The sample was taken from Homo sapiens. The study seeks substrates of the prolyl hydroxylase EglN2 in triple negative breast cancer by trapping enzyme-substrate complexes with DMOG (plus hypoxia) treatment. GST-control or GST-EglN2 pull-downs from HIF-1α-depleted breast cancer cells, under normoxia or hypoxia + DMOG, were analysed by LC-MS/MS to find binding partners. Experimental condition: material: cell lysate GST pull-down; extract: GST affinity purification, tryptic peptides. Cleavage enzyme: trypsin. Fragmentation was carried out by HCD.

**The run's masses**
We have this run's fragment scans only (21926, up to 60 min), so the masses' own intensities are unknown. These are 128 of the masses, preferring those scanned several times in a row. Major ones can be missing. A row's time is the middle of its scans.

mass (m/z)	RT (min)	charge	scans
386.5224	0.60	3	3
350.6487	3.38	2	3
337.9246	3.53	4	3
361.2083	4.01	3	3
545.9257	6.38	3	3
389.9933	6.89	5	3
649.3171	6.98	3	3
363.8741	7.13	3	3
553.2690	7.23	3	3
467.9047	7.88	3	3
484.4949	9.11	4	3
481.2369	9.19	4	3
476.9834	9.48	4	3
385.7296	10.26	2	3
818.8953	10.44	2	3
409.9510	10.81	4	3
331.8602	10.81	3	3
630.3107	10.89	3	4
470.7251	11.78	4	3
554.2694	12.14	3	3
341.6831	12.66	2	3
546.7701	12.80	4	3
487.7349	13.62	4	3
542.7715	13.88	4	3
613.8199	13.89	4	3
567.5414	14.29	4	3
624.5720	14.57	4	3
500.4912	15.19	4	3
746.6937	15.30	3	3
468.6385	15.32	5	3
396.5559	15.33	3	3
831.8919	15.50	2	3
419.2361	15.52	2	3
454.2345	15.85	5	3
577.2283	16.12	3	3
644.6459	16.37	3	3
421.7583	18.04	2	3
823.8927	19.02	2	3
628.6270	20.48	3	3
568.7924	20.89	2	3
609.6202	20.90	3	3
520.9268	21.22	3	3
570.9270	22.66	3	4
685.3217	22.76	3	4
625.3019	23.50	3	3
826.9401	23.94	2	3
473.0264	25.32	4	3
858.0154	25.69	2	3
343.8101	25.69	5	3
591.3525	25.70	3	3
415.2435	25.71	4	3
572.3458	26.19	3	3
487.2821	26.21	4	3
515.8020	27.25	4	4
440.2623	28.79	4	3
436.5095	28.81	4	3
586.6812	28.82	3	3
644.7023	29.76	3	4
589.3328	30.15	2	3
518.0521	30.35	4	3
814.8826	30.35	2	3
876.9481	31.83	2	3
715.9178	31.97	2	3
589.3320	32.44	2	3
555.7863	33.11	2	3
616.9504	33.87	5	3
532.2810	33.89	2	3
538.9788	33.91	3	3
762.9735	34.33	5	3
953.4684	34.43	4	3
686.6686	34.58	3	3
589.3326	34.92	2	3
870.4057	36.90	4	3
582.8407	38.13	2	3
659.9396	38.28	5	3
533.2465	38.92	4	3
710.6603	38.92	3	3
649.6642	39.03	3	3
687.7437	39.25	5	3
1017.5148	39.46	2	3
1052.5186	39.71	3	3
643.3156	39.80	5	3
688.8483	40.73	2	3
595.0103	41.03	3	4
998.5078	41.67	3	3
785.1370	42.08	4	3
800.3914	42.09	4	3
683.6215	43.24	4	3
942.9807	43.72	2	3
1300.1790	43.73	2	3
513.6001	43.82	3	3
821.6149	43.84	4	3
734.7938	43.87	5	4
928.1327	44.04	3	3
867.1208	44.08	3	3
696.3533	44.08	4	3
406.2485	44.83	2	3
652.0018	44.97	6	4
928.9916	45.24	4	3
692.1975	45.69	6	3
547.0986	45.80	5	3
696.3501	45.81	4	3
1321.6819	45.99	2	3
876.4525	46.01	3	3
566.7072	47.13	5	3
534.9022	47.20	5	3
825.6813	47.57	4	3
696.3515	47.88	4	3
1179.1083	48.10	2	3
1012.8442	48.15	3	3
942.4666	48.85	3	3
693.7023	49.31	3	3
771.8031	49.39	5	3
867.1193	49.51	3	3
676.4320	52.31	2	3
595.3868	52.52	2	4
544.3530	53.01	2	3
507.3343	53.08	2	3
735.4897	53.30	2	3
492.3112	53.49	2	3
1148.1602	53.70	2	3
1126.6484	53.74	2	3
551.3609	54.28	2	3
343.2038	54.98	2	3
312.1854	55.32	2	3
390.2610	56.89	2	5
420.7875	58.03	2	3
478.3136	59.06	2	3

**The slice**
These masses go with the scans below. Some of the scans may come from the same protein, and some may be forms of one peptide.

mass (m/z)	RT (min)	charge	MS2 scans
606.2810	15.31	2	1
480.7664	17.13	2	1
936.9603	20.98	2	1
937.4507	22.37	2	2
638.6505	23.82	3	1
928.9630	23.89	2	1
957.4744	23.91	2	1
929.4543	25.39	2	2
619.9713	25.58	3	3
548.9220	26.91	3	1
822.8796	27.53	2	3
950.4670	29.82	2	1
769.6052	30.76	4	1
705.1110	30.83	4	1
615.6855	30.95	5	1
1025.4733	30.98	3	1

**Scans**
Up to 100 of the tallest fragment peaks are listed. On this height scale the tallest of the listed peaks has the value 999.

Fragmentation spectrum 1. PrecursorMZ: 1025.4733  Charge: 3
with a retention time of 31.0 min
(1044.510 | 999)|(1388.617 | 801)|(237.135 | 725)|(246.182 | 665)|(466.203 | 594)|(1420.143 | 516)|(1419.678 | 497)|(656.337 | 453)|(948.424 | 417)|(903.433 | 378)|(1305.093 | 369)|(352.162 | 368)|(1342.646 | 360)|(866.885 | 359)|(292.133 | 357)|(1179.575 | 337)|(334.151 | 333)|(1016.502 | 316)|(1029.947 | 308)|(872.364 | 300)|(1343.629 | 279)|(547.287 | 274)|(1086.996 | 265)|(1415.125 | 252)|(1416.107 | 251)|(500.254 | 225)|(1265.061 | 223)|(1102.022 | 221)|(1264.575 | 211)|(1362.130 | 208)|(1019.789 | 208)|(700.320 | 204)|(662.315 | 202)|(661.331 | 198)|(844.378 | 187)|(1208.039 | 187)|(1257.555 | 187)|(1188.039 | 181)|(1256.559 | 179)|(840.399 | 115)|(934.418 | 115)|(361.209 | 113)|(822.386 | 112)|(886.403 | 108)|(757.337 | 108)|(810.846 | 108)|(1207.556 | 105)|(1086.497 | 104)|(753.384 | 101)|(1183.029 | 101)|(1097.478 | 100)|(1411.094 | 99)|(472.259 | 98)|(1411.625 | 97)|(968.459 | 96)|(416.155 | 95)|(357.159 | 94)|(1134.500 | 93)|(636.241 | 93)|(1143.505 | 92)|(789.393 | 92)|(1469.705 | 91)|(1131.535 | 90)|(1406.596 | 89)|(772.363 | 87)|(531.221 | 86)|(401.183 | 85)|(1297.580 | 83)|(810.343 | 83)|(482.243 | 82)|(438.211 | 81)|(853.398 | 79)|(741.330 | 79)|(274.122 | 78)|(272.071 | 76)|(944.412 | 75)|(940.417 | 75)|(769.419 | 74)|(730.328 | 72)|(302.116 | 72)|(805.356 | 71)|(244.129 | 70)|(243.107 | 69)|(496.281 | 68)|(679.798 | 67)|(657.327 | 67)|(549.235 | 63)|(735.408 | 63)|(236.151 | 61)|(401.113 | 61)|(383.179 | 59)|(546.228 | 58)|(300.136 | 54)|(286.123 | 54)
Peaks accounted for:
b(2) 237.135
internal NQ 243.107
y(2) 246.182
internal C[Carbamidomethyl]I 274.122
internal WD 302.116
b(3)-H2O 334.151
b(3) 352.162
y(3) 361.209
internal WDV 401.183
internal NWD 416.155
a(4) 438.211
b(4) 466.203
y(8)-NH3++ 500.254
b(5)-NH3 546.228
y(4) 547.287
y(5) 661.331
b(12)++ 679.798
b(6) 700.320
b(13)++ 730.328
b(7) 757.337
y(6)-NH3 772.363
y(6) 789.393
b(14)++ 810.343
b(14)++ isotope 810.846
b(15)++ 866.885
b(8) 872.364
y(7)-NH3 886.403
y(7) 903.433
b(16)++ 948.424
y(8) 1016.502
precursor-NH3+++ 1019.789
b(17)++ 1029.947
b(18)++ 1086.497
b(18)++ isotope 1086.996
y(17)++ 1102.022
b(19)-H2O++ 1134.500
b(19)++ 1143.505
y(9) 1179.575
y(19)++ 1188.039
b(20)++ 1207.556
y(20)++ 1256.559
b(21)++ 1264.575
y(21)++ 1305.093
y(10) 1342.646
y(22)++ 1362.130
b(23)-NH3++ 1406.596
b(23)++ 1415.125
Hits:
1) HVDNPHGDGRC[Carbamidomethyl]ITC[Carbamidomethyl]IYYLNQNWDVK (0.99)
Protein: Prolyl hydroxylase EGLN2 (EGLN2, Q96KS0)

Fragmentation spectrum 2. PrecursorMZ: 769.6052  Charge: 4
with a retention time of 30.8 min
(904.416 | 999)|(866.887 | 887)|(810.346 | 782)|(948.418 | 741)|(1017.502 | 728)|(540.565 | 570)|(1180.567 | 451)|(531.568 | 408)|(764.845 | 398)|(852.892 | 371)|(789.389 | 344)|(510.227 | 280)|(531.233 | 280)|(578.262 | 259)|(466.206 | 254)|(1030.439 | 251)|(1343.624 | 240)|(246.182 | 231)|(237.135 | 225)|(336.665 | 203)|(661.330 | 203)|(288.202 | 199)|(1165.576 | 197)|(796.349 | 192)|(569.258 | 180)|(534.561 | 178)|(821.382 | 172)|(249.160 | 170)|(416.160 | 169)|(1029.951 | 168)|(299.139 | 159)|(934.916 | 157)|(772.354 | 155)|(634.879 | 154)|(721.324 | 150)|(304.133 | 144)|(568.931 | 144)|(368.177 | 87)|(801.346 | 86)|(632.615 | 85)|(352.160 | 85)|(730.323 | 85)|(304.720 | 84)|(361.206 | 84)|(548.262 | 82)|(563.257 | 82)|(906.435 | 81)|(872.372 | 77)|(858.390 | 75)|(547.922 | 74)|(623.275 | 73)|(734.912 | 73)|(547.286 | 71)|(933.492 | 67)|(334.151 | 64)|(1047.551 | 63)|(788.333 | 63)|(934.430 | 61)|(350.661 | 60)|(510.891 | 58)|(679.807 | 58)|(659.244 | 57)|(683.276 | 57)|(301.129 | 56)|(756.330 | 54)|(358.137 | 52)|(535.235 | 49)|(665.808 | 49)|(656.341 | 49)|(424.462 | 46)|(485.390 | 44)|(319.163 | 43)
Compared with scan 1, this peptide measures about 0.99 Da heavier. The peaks in common include scan 1's b(15)++, b(16)++, b(17)++, y(2), y(3), y(4), y(5) and y(6). Shifted by that mass: scan 1's y(7) to 904.416, y(8) to 1017.502, y(9) to 1180.567, y(10) to 1343.624.
Peaks accounted for:
b(2) 237.135
y(2) 246.182
internal NW 301.129
b(3)-H2O 334.151
b(6)++ 350.661
b(3) 352.160
internal N[Deamidated]QN 358.137
y(3) 361.206
internal NWD 416.160
b(4) 466.206
b(14)+++ 540.565
y(4) 547.286
b(5) 563.257
b(15)+++ 578.262
b(16)+++ 632.615
y(5) 661.330
b(12)++ 679.807
b(13)-H2O++ 721.324
b(13)++ 730.323
y(6)-NH3 772.354
y(6) 789.389
b(14)-H2O++ 801.346
b(14)++ 810.346
b(15)++ 866.887
b(8) 872.372
y(7) 904.416
b(16)++ 948.418
y(8) 1017.502
b(17)++ 1029.951
y(9) 1180.567
y(10) 1343.624
Hits:
1) HVDNPHGDGRC[Carbamidomethyl]ITC[Carbamidomethyl]IYYLN[Deamidated]QNWDVK (0.98)
Protein: Prolyl hydroxylase EGLN2 (EGLN2, Q96KS0)

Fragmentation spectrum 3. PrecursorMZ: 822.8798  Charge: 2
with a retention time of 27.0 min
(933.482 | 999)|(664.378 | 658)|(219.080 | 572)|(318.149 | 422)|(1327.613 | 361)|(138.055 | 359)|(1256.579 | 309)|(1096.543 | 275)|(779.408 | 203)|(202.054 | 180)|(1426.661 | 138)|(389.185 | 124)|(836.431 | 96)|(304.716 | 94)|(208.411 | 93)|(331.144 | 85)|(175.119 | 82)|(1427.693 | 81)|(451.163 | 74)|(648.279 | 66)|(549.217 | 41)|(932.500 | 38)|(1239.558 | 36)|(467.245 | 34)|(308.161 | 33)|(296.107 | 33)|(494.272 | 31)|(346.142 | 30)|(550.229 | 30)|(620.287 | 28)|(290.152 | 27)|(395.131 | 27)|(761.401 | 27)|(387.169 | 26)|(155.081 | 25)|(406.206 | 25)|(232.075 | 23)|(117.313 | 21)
Peaks accounted for:
b(2)-CH4SO 155.081
y(1) 175.119
b(2) 219.080
internal AC[Carbamidomethyl] 232.075
a(3) 290.152
b(3) 318.149
internal VAC[Carbamidomethyl] 331.144
b(4) 389.185
y(9)++ 467.245
y(4) 494.272
b(5) 549.217
b(6)-CH4SO 648.279
y(6) 664.378
y(7) 779.408
y(8) 836.431
y(9) 933.482
y(10) 1096.543
y(11)-NH3 1239.558
y(11) 1256.579
y(12) 1327.613
Hits:
1) AM[Oxidation]VAC[Carbamidomethyl]YPGN[Deamidated]GLGYVR (0.99)
Protein: Prolyl hydroxylase EGLN2 (EGLN2, Q96KS0)

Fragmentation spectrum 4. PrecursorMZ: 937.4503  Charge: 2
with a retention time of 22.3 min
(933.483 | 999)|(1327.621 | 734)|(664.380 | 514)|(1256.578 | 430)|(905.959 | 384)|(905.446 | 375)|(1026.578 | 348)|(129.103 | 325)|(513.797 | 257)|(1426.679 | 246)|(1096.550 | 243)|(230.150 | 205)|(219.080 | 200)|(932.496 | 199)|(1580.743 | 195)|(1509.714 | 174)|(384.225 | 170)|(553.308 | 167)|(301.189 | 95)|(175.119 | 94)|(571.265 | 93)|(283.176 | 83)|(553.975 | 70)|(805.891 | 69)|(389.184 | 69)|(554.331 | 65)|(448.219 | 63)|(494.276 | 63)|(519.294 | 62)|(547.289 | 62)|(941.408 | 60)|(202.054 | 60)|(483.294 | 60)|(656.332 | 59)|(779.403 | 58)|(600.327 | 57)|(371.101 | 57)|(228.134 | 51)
Against scan 3, the neutral mass is about 229.14 Da heavier. The peaks in common include that scan's y(1), y(4), y(6), y(7), y(9), y(10), y(11) and y(12). Moved by the same mass: scan 3's b(2) to 448.219 (b(4) here), b(3) to 547.289 (b(5) here).
Peaks accounted for:
y(1) 175.119
internal AM[Oxidation] 219.080
internal GLG 228.134
b(2) 230.150
b(3)-H2O 283.176
b(3) 301.189
b(4)-CH4SO 384.225
internal AM[Oxidation]VA 389.184
b(4) 448.219
b(5)-CH4SO 483.294
y(4) 494.276
a(5) 519.294
b(5) 547.289
b(6)-CH4SO 554.331
b(6)-H2O 600.327
y(6) 664.380
y(7) 779.403
y(9) 933.483
b(8) 941.408
y(10) 1096.550
y(11) 1256.578
y(12) 1327.621
y(13) 1426.679
y(14)-CH4SO 1509.714
Hits:
1) TKAM[Oxidation]VAC[Carbamidomethyl]YPGN[Deamidated]GLGYVR (0.99)
Protein: Prolyl hydroxylase EGLN2 (EGLN2, Q96KS0)

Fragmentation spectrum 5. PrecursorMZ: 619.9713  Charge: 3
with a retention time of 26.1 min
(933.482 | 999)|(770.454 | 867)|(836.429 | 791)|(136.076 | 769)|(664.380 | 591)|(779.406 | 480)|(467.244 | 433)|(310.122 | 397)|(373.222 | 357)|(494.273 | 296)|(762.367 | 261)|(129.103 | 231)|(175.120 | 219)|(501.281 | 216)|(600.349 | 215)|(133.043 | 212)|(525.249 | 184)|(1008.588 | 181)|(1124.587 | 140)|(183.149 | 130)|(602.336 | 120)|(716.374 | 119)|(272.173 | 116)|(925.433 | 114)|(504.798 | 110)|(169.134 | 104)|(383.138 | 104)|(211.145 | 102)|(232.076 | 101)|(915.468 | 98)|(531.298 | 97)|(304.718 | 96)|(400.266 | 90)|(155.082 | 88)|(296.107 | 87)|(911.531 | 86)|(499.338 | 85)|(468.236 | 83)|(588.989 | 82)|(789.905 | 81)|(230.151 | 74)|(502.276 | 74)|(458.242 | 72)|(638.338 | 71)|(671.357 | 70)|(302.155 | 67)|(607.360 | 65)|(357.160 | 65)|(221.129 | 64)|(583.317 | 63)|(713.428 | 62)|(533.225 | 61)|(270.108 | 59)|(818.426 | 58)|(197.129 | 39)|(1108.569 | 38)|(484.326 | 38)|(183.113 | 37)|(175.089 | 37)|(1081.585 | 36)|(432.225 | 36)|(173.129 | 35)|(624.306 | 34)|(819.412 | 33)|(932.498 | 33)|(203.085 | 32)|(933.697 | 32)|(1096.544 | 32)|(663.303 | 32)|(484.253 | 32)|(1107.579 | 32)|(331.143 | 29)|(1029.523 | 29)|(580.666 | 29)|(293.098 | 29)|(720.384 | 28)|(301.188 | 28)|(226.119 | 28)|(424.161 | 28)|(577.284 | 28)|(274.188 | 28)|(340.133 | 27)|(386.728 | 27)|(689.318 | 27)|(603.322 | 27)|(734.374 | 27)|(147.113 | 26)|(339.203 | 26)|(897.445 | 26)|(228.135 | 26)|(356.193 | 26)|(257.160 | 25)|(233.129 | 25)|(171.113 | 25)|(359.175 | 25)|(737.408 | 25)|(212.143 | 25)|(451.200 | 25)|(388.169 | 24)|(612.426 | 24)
Relative to scan 4, this peptide measures about 15.99 Da lighter. Recurring here: scan 4's b(2), b(3), y(1), y(4), y(6), y(7), y(9) and y(10). Shifted by that mass: scan 4's b(4) to 432.225, b(5) to 531.298, b(8) to 925.433.
Peaks accounted for:
imm. C(cam) 133.043
imm. Y 136.076
internal PG 155.082
internal VA 171.113
internal AM-CO 175.089
y(1) 175.120
internal AM 203.085
b(2)-H2O 212.143
internal GLG 228.135
b(2) 230.151
internal AC[Carbamidomethyl] 232.076
y(2)-NH3 257.160
internal PGN[Deamidated] 270.108
y(2) 274.188
b(3) 301.188
internal AMV 302.155
internal VAC[Carbamidomethyl] 331.143
b(4) 432.225
y(9)++ 467.244
y(4) 494.273
b(5) 531.298
b(6) 602.336
y(5) 607.360
y(6) 664.380
a(7) 734.374
b(7) 762.367
y(7) 779.406
y(8) 836.429
b(8) 925.433
y(9) 933.482
y(10) 1096.544
Hits:
1) TKAMVAC[Carbamidomethyl]YPGN[Deamidated]GLGYVR (0.99)
Protein: Prolyl hydroxylase EGLN2 (EGLN2, Q96KS0)

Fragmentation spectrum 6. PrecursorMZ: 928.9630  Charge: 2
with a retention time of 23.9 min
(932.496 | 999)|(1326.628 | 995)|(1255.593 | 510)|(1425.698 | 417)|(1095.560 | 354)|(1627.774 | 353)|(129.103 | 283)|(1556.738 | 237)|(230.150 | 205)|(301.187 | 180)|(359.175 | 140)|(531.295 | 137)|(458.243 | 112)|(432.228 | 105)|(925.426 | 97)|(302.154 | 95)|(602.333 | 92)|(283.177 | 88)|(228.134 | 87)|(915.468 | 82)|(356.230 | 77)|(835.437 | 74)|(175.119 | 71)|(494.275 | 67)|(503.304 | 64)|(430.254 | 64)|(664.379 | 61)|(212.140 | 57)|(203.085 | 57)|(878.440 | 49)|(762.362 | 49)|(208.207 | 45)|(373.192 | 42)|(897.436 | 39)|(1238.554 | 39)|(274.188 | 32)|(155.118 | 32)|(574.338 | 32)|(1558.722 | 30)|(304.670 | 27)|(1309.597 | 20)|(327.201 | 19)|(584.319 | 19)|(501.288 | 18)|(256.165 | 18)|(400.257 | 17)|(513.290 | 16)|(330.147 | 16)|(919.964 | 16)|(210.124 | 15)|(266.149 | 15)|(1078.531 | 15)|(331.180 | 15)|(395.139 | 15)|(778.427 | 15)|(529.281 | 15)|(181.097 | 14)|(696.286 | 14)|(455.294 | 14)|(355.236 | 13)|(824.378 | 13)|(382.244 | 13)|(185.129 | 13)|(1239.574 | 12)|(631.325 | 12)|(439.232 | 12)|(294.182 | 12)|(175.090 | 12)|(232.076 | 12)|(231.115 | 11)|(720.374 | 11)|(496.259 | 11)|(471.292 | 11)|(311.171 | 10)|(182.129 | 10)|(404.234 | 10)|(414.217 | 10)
Against scan 5, this peptide measures about 0.98 Da lighter. Recurring here: that scan's b(5), b(6), b(7), b(8), y(1), y(2), y(4) and y(6). Moved by the same mass: that scan's y(7) to 778.427, y(8) to 835.437, y(9) to 932.496, y(10) to 1095.560.
Peaks accounted for:
internal AM-CO 175.090
y(1) 175.119
internal AM 203.085
b(2)-H2O 212.140
internal GLG 228.134
b(2) 230.150
internal MV 231.115
internal AC[Carbamidomethyl] 232.076
y(2) 274.188
b(3)-H2O 283.177
b(3) 301.187
internal AMV 302.154
internal KAM 331.180
internal AMVA 373.192
internal AC[Carbamidomethyl]Y 395.139
a(4) 404.234
b(4)-H2O 414.217
b(4) 432.228
internal PGNGL 439.232
y(9)-NH3++ 458.243
y(4) 494.275
a(5) 503.304
b(5)-H2O 513.290
b(5) 531.295
a(6) 574.338
b(6)-H2O 584.319
b(6) 602.333
y(6) 664.379
b(7) 762.362
y(7) 778.427
y(8) 835.437
y(16)++ 878.440
a(8) 897.436
y(9)-NH3 915.468
precursor-H2O++ 919.964
b(8) 925.426
y(9) 932.496
y(10)-NH3 1078.531
y(10) 1095.560
y(11)-NH3 1238.554
y(11) 1255.593
y(12)-NH3 1309.597
y(12) 1326.628
y(13) 1425.698
y(14) 1556.738
y(15) 1627.774
Hits:
1) TKAMVAC[Carbamidomethyl]YPGNGLGYVR (0.99)
Protein: Prolyl hydroxylase EGLN2 (EGLN2, Q96KS0)

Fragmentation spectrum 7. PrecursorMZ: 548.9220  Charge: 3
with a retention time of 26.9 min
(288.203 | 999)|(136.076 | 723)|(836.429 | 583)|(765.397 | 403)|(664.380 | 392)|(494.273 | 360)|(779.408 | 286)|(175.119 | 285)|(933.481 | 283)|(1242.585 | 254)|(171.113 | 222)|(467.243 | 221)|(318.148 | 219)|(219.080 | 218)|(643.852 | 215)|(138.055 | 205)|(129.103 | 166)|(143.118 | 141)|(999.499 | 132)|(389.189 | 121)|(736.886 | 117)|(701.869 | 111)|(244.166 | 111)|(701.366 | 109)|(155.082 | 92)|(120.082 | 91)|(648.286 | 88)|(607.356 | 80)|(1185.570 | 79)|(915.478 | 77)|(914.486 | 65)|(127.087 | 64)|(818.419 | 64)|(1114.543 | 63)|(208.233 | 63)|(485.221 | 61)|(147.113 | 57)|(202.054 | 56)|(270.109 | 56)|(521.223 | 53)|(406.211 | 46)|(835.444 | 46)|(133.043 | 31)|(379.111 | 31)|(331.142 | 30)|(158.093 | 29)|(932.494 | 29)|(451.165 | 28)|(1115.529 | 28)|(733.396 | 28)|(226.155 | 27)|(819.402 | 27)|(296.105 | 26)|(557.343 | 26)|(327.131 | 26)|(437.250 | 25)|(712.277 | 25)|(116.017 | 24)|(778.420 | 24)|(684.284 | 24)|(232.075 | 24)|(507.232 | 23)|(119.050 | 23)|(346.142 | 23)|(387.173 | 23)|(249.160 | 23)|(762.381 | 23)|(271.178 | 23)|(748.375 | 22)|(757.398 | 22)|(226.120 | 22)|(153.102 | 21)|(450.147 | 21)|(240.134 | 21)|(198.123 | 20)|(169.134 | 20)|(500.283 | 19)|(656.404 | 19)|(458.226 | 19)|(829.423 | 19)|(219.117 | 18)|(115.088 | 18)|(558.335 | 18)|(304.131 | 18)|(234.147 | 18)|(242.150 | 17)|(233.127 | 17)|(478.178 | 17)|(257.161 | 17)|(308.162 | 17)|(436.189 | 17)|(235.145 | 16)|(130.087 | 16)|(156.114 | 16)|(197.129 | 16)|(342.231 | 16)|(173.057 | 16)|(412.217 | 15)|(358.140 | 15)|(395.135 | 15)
Same neutral mass as scan 3, at another charge and at about the same time. Recurring here: that scan's b(4), y(1), y(4), y(6), y(7), y(8), y(9) and y(9)++.
Peaks accounted for:
imm. C(cam) 133.043
imm. Y 136.076
internal VA-CO 143.118
b(2)-CH4SO 155.082
y(1)-NH3 158.093
internal VA 171.113
internal GN[Deamidated] 173.057
y(1) 175.119
b(2) 219.080
internal AC[Carbamidomethyl] 232.075
y(2)-NH3 257.161
internal PGN[Deamidated] 270.109
b(3) 318.148
internal PGN[Deamidated]G 327.131
internal VAC[Carbamidomethyl] 331.142
b(4) 389.189
y(3) 437.250
y(9)++ 467.243
internal M[Oxidation]VAC[Carbamidomethyl] 478.178
b(5)-CH4SO 485.221
y(4) 494.273
y(5) 607.356
b(6)-CH4SO 648.286
y(6) 664.380
a(6) 684.284
b(6) 712.277
y(7)-NH3 762.381
y(7) 779.408
y(8)-NH3 819.402
y(8) 836.429
y(9) 933.481
Hits:
1) AM[Oxidation]VAC[Carbamidomethyl]YPGN[Deamidated]GLGYVR (0.99)
Protein: Prolyl hydroxylase EGLN2 (EGLN2, Q96KS0)

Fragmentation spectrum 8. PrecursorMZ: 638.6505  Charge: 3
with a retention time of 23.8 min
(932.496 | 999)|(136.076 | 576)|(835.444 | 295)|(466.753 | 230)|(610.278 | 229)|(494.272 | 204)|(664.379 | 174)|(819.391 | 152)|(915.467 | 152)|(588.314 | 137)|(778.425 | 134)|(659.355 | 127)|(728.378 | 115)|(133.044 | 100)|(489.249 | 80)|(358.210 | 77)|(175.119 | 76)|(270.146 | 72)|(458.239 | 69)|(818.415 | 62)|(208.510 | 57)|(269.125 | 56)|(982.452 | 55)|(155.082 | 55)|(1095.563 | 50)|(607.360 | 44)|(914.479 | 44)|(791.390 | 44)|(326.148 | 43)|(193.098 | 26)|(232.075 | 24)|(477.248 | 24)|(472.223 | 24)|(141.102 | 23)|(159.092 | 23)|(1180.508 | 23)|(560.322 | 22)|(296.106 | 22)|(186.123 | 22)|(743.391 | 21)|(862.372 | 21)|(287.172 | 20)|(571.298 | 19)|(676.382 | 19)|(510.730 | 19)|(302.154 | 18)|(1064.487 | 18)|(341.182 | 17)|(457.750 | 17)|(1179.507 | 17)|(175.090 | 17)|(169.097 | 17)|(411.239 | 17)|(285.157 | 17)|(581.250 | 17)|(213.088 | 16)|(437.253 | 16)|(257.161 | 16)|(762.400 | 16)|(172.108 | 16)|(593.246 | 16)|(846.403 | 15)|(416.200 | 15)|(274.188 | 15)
Against scan 6, the neutral mass is about 57.02 Da heavier. Shared peaks include scan 6's y(1), y(2), y(4), y(6), y(7), y(8), y(9) and y(10). Moved by the same mass: scan 6's b(2) to 287.172, b(3) to 358.210, b(4) to 489.249, b(5) to 588.314, b(6) to 659.355.
Peaks accounted for:
imm. C(cam) 133.044
imm. Y 136.076
internal PG 155.082
y(1) 175.119
internal AC[Carbamidomethyl] 232.075
y(2)-NH3 257.161
internal PGN 269.125
b(2)-NH3 270.146
y(2) 274.188
internal NGL 285.157
b(2) 287.172
internal AMV 302.154
internal PGNG 326.148
b(3)-NH3 341.182
b(3) 358.210
y(3) 437.253
y(9)-NH3++ 458.239
y(9)++ 466.753
b(4)-NH3 472.223
y(4)-NH3 477.248
b(4) 489.249
y(4) 494.272
a(5) 560.322
b(5)-NH3 571.298
b(5) 588.314
y(5) 607.360
b(6) 659.355
y(6) 664.379
y(7) 778.425
a(7) 791.390
y(8)-NH3 818.415
b(7) 819.391
y(8) 835.444
y(9)-NH3 915.467
y(9) 932.496
b(8) 982.452
y(10) 1095.563
Hits:
1) [Carbamidomethyl]-TKAMVAC[Carbamidomethyl]YPGNGLGYVR (0.60)
2) TK[Carbamidomethyl]AMVAC[Carbamidomethyl]YPGNGLGYVR (0.15)
Protein: Prolyl hydroxylase EGLN2 (EGLN2, Q96KS0), if the peptide is right

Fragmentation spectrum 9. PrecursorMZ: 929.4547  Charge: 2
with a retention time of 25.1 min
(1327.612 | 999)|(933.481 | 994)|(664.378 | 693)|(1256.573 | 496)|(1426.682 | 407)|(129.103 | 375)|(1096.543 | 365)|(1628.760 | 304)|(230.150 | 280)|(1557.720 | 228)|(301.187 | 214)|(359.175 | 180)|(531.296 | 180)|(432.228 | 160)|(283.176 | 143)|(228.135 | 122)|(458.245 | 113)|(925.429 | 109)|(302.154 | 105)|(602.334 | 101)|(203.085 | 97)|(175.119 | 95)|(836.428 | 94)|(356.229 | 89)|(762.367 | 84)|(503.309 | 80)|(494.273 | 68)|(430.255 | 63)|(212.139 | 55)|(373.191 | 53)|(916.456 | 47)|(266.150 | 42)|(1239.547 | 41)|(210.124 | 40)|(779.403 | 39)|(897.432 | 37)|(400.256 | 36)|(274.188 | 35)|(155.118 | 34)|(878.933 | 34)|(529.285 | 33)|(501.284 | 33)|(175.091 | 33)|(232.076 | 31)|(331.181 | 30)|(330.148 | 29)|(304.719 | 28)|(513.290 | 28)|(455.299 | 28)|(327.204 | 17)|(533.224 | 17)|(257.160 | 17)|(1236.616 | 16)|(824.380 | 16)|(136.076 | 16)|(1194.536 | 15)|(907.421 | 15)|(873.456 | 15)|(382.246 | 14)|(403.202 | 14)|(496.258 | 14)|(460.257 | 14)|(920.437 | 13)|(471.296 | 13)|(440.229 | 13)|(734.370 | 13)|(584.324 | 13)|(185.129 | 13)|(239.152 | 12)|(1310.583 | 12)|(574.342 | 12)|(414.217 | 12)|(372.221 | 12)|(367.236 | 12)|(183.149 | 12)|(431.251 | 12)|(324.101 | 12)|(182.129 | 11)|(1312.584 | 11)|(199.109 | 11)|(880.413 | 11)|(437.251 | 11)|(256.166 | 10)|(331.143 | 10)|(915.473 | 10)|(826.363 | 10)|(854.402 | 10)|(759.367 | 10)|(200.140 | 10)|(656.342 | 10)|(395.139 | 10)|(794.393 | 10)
The same neutral mass as scan 5, in a different charge state. Recurring here: scan 5's y(1), y(2), y(4), y(6), y(7), y(8), y(9) and y(10).
Peaks accounted for:
imm. Y 136.076
internal AM-CO 175.091
y(1) 175.119
internal KA 200.140
internal AM 203.085
b(2)-H2O 212.139
internal GLG 228.135
b(2) 230.150
internal AC[Carbamidomethyl] 232.076
y(2)-NH3 257.160
y(2) 274.188
b(3)-H2O 283.176
b(3) 301.187
internal AMV 302.154
internal C[Carbamidomethyl]Y 324.101
internal VAC[Carbamidomethyl] 331.143
internal KAM 331.181
internal AMVA 373.191
internal AC[Carbamidomethyl]Y 395.139
b(4)-H2O 414.217
b(4) 432.228
y(3) 437.251
y(4) 494.273
b(5)-H2O 513.290
b(5) 531.296
a(6) 574.342
b(6)-H2O 584.324
b(6) 602.334
y(6) 664.378
a(7) 734.370
b(7) 762.367
y(7) 779.403
y(8) 836.428
y(16)++ 878.933
a(8) 897.432
b(8)-H2O 907.421
y(9)-NH3 916.456
b(8) 925.429
y(9) 933.481
y(10) 1096.543
b(11) 1194.536
y(11)-NH3 1239.547
y(11) 1256.573
y(12)-NH3 1310.583
y(12) 1327.612
y(13) 1426.682
y(14) 1557.720
y(15) 1628.760
Hits:
1) TKAMVAC[Carbamidomethyl]YPGN[Deamidated]GLGYVR (0.99)
Protein: Prolyl hydroxylase EGLN2 (EGLN2, Q96KS0)

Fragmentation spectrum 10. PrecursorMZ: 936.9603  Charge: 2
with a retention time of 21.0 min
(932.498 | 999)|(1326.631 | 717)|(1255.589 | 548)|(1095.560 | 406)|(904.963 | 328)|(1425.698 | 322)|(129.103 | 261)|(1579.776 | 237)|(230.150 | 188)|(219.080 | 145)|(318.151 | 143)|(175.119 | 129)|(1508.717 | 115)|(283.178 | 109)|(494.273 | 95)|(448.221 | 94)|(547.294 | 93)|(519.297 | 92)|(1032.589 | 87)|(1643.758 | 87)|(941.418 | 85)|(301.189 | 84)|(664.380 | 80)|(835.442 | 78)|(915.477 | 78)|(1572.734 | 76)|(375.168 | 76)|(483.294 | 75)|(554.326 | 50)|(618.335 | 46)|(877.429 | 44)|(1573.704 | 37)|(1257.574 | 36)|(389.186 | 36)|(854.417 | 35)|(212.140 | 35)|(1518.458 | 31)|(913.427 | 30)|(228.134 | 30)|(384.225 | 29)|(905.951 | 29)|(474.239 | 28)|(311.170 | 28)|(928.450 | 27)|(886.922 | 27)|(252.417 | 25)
Compared with scan 4, the neutral mass is about 0.98 Da lighter. Shared peaks include that scan's b(2), b(3), b(4), b(5), b(8), y(1), y(4) and y(6). Shifted by that mass: scan 4's y(9) to 932.498, y(10) to 1095.560, y(11) to 1255.589, y(12) to 1326.631, y(13) to 1425.698.
Peaks accounted for:
y(1) 175.119
b(2)-H2O 212.140
internal AM[Oxidation] 219.080
internal GLG 228.134
b(2) 230.150
b(3)-H2O 283.178
b(3) 301.189
internal AM[Oxidation]V 318.151
b(4)-CH4SO 384.225
internal AM[Oxidation]VA 389.186
b(4) 448.221
b(5)-CH4SO 483.294
y(4) 494.273
a(5) 519.297
b(5) 547.294
b(6) 618.335
y(6) 664.380
y(8) 835.442
b(8)-CH4SO 877.429
precursor-CH4SO++ 904.963
a(8) 913.427
y(9)-NH3 915.477
precursor-NH3++ 928.450
y(9) 932.498
b(8) 941.418
y(10) 1095.560
y(11) 1255.589
y(12) 1326.631
y(13) 1425.698
y(14) 1572.734
y(15)-CH4SO 1579.776
y(15) 1643.758
Hits:
1) TKAM[Oxidation]VAC[Carbamidomethyl]YPGNGLGYVR (0.99)
Protein: Prolyl hydroxylase EGLN2 (EGLN2, Q96KS0)

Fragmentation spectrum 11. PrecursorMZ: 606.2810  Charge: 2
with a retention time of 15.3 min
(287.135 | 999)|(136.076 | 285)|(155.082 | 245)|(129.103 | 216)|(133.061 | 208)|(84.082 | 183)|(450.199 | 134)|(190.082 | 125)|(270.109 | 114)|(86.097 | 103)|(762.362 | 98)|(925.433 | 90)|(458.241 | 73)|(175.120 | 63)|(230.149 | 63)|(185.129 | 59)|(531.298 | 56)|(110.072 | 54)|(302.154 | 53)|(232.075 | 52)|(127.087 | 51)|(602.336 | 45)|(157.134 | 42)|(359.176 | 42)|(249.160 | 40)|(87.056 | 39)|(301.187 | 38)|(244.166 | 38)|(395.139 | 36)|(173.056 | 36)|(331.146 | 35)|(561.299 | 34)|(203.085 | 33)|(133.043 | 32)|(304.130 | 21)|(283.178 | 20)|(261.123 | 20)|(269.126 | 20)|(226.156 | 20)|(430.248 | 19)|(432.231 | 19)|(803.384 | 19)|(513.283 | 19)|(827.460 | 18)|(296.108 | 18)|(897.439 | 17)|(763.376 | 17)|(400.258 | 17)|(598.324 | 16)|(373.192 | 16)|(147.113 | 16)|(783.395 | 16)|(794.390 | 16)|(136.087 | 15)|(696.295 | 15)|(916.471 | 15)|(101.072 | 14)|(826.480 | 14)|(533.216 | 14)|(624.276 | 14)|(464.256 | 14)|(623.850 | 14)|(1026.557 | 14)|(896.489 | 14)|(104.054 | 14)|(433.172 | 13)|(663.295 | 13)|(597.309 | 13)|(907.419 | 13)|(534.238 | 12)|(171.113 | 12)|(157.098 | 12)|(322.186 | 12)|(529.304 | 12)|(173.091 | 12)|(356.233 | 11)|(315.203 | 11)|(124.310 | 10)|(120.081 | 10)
Relative to scan 6, this peptide measures about 645.36 Da lighter. The peaks in common include that scan's b(2), b(3), b(4), b(5), b(6), b(7) and b(8). Shifted by that mass: scan 6's y(7) to 133.061 (y(1) here), y(9) to 287.135 (y(3) here), y(10) to 450.199 (y(4) here).
Peaks accounted for:
imm. K-NH3 84.082
imm. N 87.056
imm. M 104.054
internal PG-CO 127.087
imm. C(cam) 133.043
y(1) 133.061
imm. Y 136.076
internal PG 155.082
internal VA 171.113
y(2)-NH3 173.056
y(2) 190.082
internal AM 203.085
b(2) 230.149
internal AC[Carbamidomethyl] 232.075
internal YP 261.123
y(3)-H2O 269.126
y(3)-NH3 270.109
b(3)-H2O 283.178
y(3) 287.135
b(3) 301.187
internal AMV 302.154
internal VAC[Carbamidomethyl] 331.146
internal AMVA 373.192
internal AC[Carbamidomethyl]Y 395.139
internal KAMV 430.248
b(4) 432.231
y(4)-NH3 433.172
y(4) 450.199
b(5)-H2O 513.283
b(5) 531.298
b(6) 602.336
b(7) 762.362
a(8) 897.439
b(8)-H2O 907.419
b(8) 925.433
Hits:
1) TKAMVAC[Carbamidomethyl]YPGN (0.99)
Protein: Prolyl hydroxylase EGLN2 (EGLN2, Q96KS0) (or a close relative)

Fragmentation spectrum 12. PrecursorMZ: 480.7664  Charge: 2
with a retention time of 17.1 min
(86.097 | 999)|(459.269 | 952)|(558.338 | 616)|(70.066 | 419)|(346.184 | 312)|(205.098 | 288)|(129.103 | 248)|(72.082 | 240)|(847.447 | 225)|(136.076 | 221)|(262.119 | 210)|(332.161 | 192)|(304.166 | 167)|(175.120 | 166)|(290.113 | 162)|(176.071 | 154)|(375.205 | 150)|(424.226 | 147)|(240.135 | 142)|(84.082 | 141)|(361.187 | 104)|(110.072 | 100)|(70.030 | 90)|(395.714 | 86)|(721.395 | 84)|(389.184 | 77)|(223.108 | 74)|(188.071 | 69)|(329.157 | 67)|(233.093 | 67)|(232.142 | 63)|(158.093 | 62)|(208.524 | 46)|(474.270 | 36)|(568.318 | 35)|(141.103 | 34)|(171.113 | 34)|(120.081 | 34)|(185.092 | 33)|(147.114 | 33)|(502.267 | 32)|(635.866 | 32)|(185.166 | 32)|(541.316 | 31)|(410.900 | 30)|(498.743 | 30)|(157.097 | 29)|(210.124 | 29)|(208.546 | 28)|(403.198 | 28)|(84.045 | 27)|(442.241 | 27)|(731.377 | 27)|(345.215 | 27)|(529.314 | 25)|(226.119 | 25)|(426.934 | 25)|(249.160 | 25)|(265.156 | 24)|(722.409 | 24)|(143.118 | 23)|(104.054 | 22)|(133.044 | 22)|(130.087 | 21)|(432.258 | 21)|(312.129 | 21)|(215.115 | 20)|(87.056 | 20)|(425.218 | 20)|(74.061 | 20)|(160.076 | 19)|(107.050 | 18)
Peaks accounted for:
imm. V 72.082
imm. L/I 86.097
imm. N 87.056
imm. Y 136.076
a(2) 143.118
y(1)-NH3 158.093
b(2) 171.113
y(1) 175.120
internal S[Dehydrated]Y-CO 205.098
y(2)-NH3 215.115
y(2) 232.142
internal S[Dehydrated]Y 233.093
b(3) 240.135
internal GS[Dehydrated]Y 290.113
y(3)-NH3 329.157
internal S[Dehydrated]YV 332.161
y(3) 346.184
a(4) 375.205
internal GS[Dehydrated]YV 389.184
y(7)++ 395.714
b(4) 403.198
y(8)++ 424.226
y(4)-NH3 442.241
y(4) 459.269
a(5) 474.270
b(5) 502.267
y(5)-NH3 541.316
y(5) 558.338
y(6) 721.395
y(8) 847.447
Hits:
1) LGS[Dehydrated]YVINGR (0.90)
Protein: Prolyl hydroxylase EGLN2 (EGLN2, Q96KS0)

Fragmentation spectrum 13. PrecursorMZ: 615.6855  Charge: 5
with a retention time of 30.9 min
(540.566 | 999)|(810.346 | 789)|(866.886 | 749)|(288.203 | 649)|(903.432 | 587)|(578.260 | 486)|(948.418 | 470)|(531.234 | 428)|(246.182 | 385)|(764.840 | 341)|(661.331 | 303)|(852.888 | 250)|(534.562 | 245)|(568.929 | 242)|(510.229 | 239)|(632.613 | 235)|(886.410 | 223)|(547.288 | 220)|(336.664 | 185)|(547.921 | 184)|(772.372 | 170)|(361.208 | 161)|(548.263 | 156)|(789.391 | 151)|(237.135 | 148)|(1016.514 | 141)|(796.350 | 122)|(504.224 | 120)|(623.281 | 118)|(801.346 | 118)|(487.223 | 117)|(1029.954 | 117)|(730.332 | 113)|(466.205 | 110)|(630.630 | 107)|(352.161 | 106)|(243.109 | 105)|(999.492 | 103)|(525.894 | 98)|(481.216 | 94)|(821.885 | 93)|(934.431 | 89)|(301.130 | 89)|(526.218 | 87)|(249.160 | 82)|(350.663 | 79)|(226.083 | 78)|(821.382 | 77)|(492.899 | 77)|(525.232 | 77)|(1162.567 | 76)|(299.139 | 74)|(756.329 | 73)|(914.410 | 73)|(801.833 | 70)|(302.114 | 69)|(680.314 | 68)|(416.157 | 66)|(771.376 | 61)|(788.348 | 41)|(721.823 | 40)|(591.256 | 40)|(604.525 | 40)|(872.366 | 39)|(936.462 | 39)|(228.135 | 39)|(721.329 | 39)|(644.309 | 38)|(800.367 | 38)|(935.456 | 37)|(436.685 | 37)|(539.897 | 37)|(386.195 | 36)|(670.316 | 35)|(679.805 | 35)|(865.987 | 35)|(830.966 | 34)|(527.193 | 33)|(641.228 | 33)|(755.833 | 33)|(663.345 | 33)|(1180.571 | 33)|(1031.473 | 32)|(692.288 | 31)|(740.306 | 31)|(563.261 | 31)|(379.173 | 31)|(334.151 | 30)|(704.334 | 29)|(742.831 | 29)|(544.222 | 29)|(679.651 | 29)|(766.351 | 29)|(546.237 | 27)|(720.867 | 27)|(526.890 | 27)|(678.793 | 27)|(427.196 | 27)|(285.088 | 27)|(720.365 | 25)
Same neutral mass as scan 1, in a different charge state and at about the same time. The peaks in common include scan 1's b(17)++, y(2), y(3), y(4), y(5), y(6), y(7) and y(8).
Peaks accounted for:
internal LN 228.135
b(2) 237.135
internal NQ 243.109
y(2) 246.182
internal NW 301.130
internal WD 302.114
b(3)-H2O 334.151
b(6)++ 350.663
b(3) 352.161
y(3) 361.208
b(7)++ 379.173
y(6)-H2O++ 386.195
internal NWD 416.157
b(8)++ 436.685
b(4) 466.205
b(13)+++ 487.223
b(14)+++ 540.566
b(5)-NH3 546.237
y(4) 547.288
b(5) 563.261
b(15)+++ 578.260
b(16)+++ 632.613
y(5)-NH3 644.309
y(5) 661.331
b(12)++ 679.805
b(13)-H2O++ 721.329
b(13)-NH3++ 721.823
b(13)++ 730.332
b(7)-NH3 740.306
y(6)-H2O 771.376
y(6) 789.391
b(14)-H2O++ 801.346
b(14)-NH3++ 801.833
b(14)++ 810.346
b(15)++ 866.886
b(8) 872.366
y(7)-NH3 886.410
y(7) 903.432
b(16)++ 948.418
y(8)-NH3 999.492
y(8) 1016.514
b(17)++ 1029.954
Hits:
1) HVDNPHGDGRC[Carbamidomethyl]ITC[Carbamidomethyl]IYYLNQNWDVK (0.99)
Protein: Prolyl hydroxylase EGLN2 (EGLN2, Q96KS0)

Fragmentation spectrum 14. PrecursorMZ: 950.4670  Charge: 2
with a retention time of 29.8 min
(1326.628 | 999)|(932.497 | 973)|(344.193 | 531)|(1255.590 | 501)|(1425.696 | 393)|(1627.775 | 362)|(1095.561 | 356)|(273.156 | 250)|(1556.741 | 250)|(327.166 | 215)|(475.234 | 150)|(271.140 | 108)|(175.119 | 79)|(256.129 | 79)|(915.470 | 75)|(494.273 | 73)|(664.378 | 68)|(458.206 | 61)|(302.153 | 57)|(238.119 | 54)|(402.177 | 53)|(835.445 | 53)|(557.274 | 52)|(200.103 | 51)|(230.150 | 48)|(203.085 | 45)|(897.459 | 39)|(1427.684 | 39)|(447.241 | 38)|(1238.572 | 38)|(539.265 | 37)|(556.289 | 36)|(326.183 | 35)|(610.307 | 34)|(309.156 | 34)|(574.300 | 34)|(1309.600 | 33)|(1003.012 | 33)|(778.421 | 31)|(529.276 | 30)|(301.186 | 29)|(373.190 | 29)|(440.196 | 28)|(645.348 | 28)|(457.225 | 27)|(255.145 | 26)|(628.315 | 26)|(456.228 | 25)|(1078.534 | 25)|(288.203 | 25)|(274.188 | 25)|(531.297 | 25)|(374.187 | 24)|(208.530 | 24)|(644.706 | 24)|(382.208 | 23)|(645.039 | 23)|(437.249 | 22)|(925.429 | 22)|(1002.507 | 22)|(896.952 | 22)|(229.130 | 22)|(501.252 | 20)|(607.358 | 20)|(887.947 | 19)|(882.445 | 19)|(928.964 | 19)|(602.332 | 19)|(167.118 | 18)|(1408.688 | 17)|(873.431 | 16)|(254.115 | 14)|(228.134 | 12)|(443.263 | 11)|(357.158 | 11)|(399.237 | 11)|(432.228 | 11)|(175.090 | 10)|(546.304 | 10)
Compared with scan 6, the neutral mass is about 43.01 Da heavier. Shared peaks include that scan's y(8), y(9), y(10), y(11), y(12), y(13), y(14) and y(15). Shifted by that mass: scan 6's b(2) to 273.156, b(3) to 344.193, b(4) to 475.234, b(5) to 574.300.
Peaks accounted for:
internal AM-CO 175.090
y(1) 175.119
internal AM 203.085
internal GLG 228.134
b(2)-H2O 255.145
b(2)-NH3 256.129
b(2) 273.156
y(2) 274.188
internal AMV 302.153
b(3)-H2O 326.183
b(3)-NH3 327.166
b(3) 344.193
internal AMVA 373.190
internal K[Carbamyl]AM 374.187
y(3) 437.249
a(4) 447.241
b(4)-H2O 457.225
b(4)-NH3 458.206
b(4) 475.234
y(4) 494.273
a(5) 546.304
b(5)-H2O 556.289
b(5)-NH3 557.274
b(5) 574.300
y(5) 607.358
b(6)-NH3 628.315
y(6) 664.378
y(7) 778.421
y(8) 835.445
y(9)-NH3 915.470
y(9) 932.497
y(10)-NH3 1078.534
y(10) 1095.561
y(11)-NH3 1238.572
y(11) 1255.590
y(12)-NH3 1309.600
y(12) 1326.628
y(13) 1425.696
y(14) 1556.741
y(15) 1627.775
Hits:
1) TK[Carbamyl]AMVAC[Carbamidomethyl]YPGNGLGYVR (0.85)
Protein: Prolyl hydroxylase EGLN2 (EGLN2, Q96KS0)

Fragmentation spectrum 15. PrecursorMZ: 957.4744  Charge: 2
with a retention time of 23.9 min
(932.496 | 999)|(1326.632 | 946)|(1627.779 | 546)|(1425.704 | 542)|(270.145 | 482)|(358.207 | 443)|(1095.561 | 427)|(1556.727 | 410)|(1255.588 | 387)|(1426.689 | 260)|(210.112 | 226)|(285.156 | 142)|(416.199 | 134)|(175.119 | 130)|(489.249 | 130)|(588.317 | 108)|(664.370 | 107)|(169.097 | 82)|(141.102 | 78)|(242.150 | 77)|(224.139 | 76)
Compared with scan 6, the neutral mass is about 57.02 Da heavier. The peaks in common include that scan's y(6), y(9), y(10), y(11), y(12), y(13), y(14) and y(15). Moved by the same mass: scan 6's b(3) to 358.207, b(4) to 489.249, b(5) to 588.317.
Peaks accounted for:
y(1) 175.119
b(2)-NH3 270.145
internal NGL 285.156
b(3) 358.207
b(4) 489.249
b(5) 588.317
y(6) 664.370
y(9) 932.496
y(10) 1095.561
y(11) 1255.588
y(12) 1326.632
y(13) 1425.704
y(14) 1556.727
y(15) 1627.779
Hits:
1) [Carbamidomethyl]-TKAMVAC[Carbamidomethyl]YPGNGLGYVR (0.65)
2) TK[Carbamidomethyl]AMVAC[Carbamidomethyl]YPGNGLGYVR (0.10)
Protein: Prolyl hydroxylase EGLN2 (EGLN2, Q96KS0), if the peptide is right

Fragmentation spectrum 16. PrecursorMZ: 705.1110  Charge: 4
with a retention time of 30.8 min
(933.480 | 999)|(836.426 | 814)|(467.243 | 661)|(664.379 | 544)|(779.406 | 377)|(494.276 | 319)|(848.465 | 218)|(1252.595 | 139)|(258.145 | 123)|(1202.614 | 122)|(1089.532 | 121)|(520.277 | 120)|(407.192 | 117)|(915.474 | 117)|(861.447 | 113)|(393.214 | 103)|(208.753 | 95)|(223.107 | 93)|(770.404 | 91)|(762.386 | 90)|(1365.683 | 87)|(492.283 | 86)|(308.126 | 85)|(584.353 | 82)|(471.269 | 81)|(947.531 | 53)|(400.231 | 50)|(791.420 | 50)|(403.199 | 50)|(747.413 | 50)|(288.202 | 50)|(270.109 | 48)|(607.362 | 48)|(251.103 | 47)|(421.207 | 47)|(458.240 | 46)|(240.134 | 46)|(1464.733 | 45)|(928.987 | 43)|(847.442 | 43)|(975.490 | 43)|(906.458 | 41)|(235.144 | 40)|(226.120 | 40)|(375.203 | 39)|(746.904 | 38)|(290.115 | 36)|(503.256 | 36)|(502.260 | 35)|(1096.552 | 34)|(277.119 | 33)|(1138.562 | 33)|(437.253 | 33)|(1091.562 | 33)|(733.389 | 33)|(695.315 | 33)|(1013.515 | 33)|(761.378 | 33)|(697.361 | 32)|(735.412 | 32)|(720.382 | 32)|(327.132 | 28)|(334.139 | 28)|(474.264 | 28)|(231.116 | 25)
Relative to scan 9, the neutral mass is about 959.52 Da heavier. The peaks in common include scan 9's y(3), y(4), y(6), y(7), y(8), y(9) and y(10).
Peaks accounted for:
internal SY-CO 223.107
internal MV 231.116
b(3)-H2O 240.134
internal SY 251.103
b(3) 258.145
internal PGN[Deamidated] 270.109
internal GSY-H2O 290.115
internal GSY 308.126
internal PGN[Deamidated]G 327.132
a(4) 393.214
b(4)-H2O 403.199
internal GSYV 407.192
b(4) 421.207
y(3) 437.253
y(9)++ 467.243
a(5) 492.283
y(4) 494.276
b(5)-H2O 502.260
b(5) 520.277
y(5) 607.362
y(6) 664.379
b(7) 747.413
y(7)-NH3 762.386
y(7) 779.406
y(8) 836.426
b(16)++ 861.447
y(9) 933.480
y(10) 1096.552
Hits:
1) LGSYVINGRTKAMVAC[Carbamidomethyl]YPGN[Deamidated]GLGYVR (0.90)
Protein: Prolyl hydroxylase EGLN2 (EGLN2, Q96KS0)

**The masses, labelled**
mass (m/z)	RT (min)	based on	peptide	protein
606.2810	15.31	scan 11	TKAMVAC[Carbamidomethyl]YPGN	EGLN2 (or a close relative)
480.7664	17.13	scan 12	LGS[Dehydrated]YVINGR	EGLN2
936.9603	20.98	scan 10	TKAM[Oxidation]VAC[Carbamidomethyl]YPGNGLGYVR	EGLN2
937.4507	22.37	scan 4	TKAM[Oxidation]VAC[Carbamidomethyl]YPGN[Deamidated]GLGYVR	EGLN2
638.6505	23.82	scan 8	[Carbamidomethyl]-TKAMVAC[Carbamidomethyl]YPGNGLGYVR (uncertain)	EGLN2, if the peptide is right
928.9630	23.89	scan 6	TKAMVAC[Carbamidomethyl]YPGNGLGYVR	EGLN2
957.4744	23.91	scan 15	[Carbamidomethyl]-TKAMVAC[Carbamidomethyl]YPGNGLGYVR (uncertain)	EGLN2, if the peptide is right
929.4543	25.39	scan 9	TKAMVAC[Carbamidomethyl]YPGN[Deamidated]GLGYVR	EGLN2
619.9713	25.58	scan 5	TKAMVAC[Carbamidomethyl]YPGN[Deamidated]GLGYVR	EGLN2
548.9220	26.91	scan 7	AM[Oxidation]VAC[Carbamidomethyl]YPGN[Deamidated]GLGYVR	EGLN2
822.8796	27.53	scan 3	AM[Oxidation]VAC[Carbamidomethyl]YPGN[Deamidated]GLGYVR	EGLN2
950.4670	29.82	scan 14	TK[Carbamyl]AMVAC[Carbamidomethyl]YPGNGLGYVR	EGLN2
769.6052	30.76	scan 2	HVDNPHGDGRC[Carbamidomethyl]ITC[Carbamidomethyl]IYYLN[Deamidated]QNWDVK	EGLN2
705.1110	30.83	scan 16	LGSYVINGRTKAMVAC[Carbamidomethyl]YPGN[Deamidated]GLGYVR	EGLN2
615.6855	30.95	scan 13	HVDNPHGDGRC[Carbamidomethyl]ITC[Carbamidomethyl]IYYLNQNWDVK	EGLN2
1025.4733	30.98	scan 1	HVDNPHGDGRC[Carbamidomethyl]ITC[Carbamidomethyl]IYYLNQNWDVK	EGLN2

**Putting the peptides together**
- Scans 1, 2, 3, 4, 5, 6, 7, 9, 10, 11, 12, 13, 14 and 16: 6 peptides of Prolyl hydroxylase EGLN2 (EGLN2, Q96KS0). These scans cover residues 271-321 of its 407 residues. 1 of the peptides could also come from a close relative. Scans 8 and 15 may belong here too.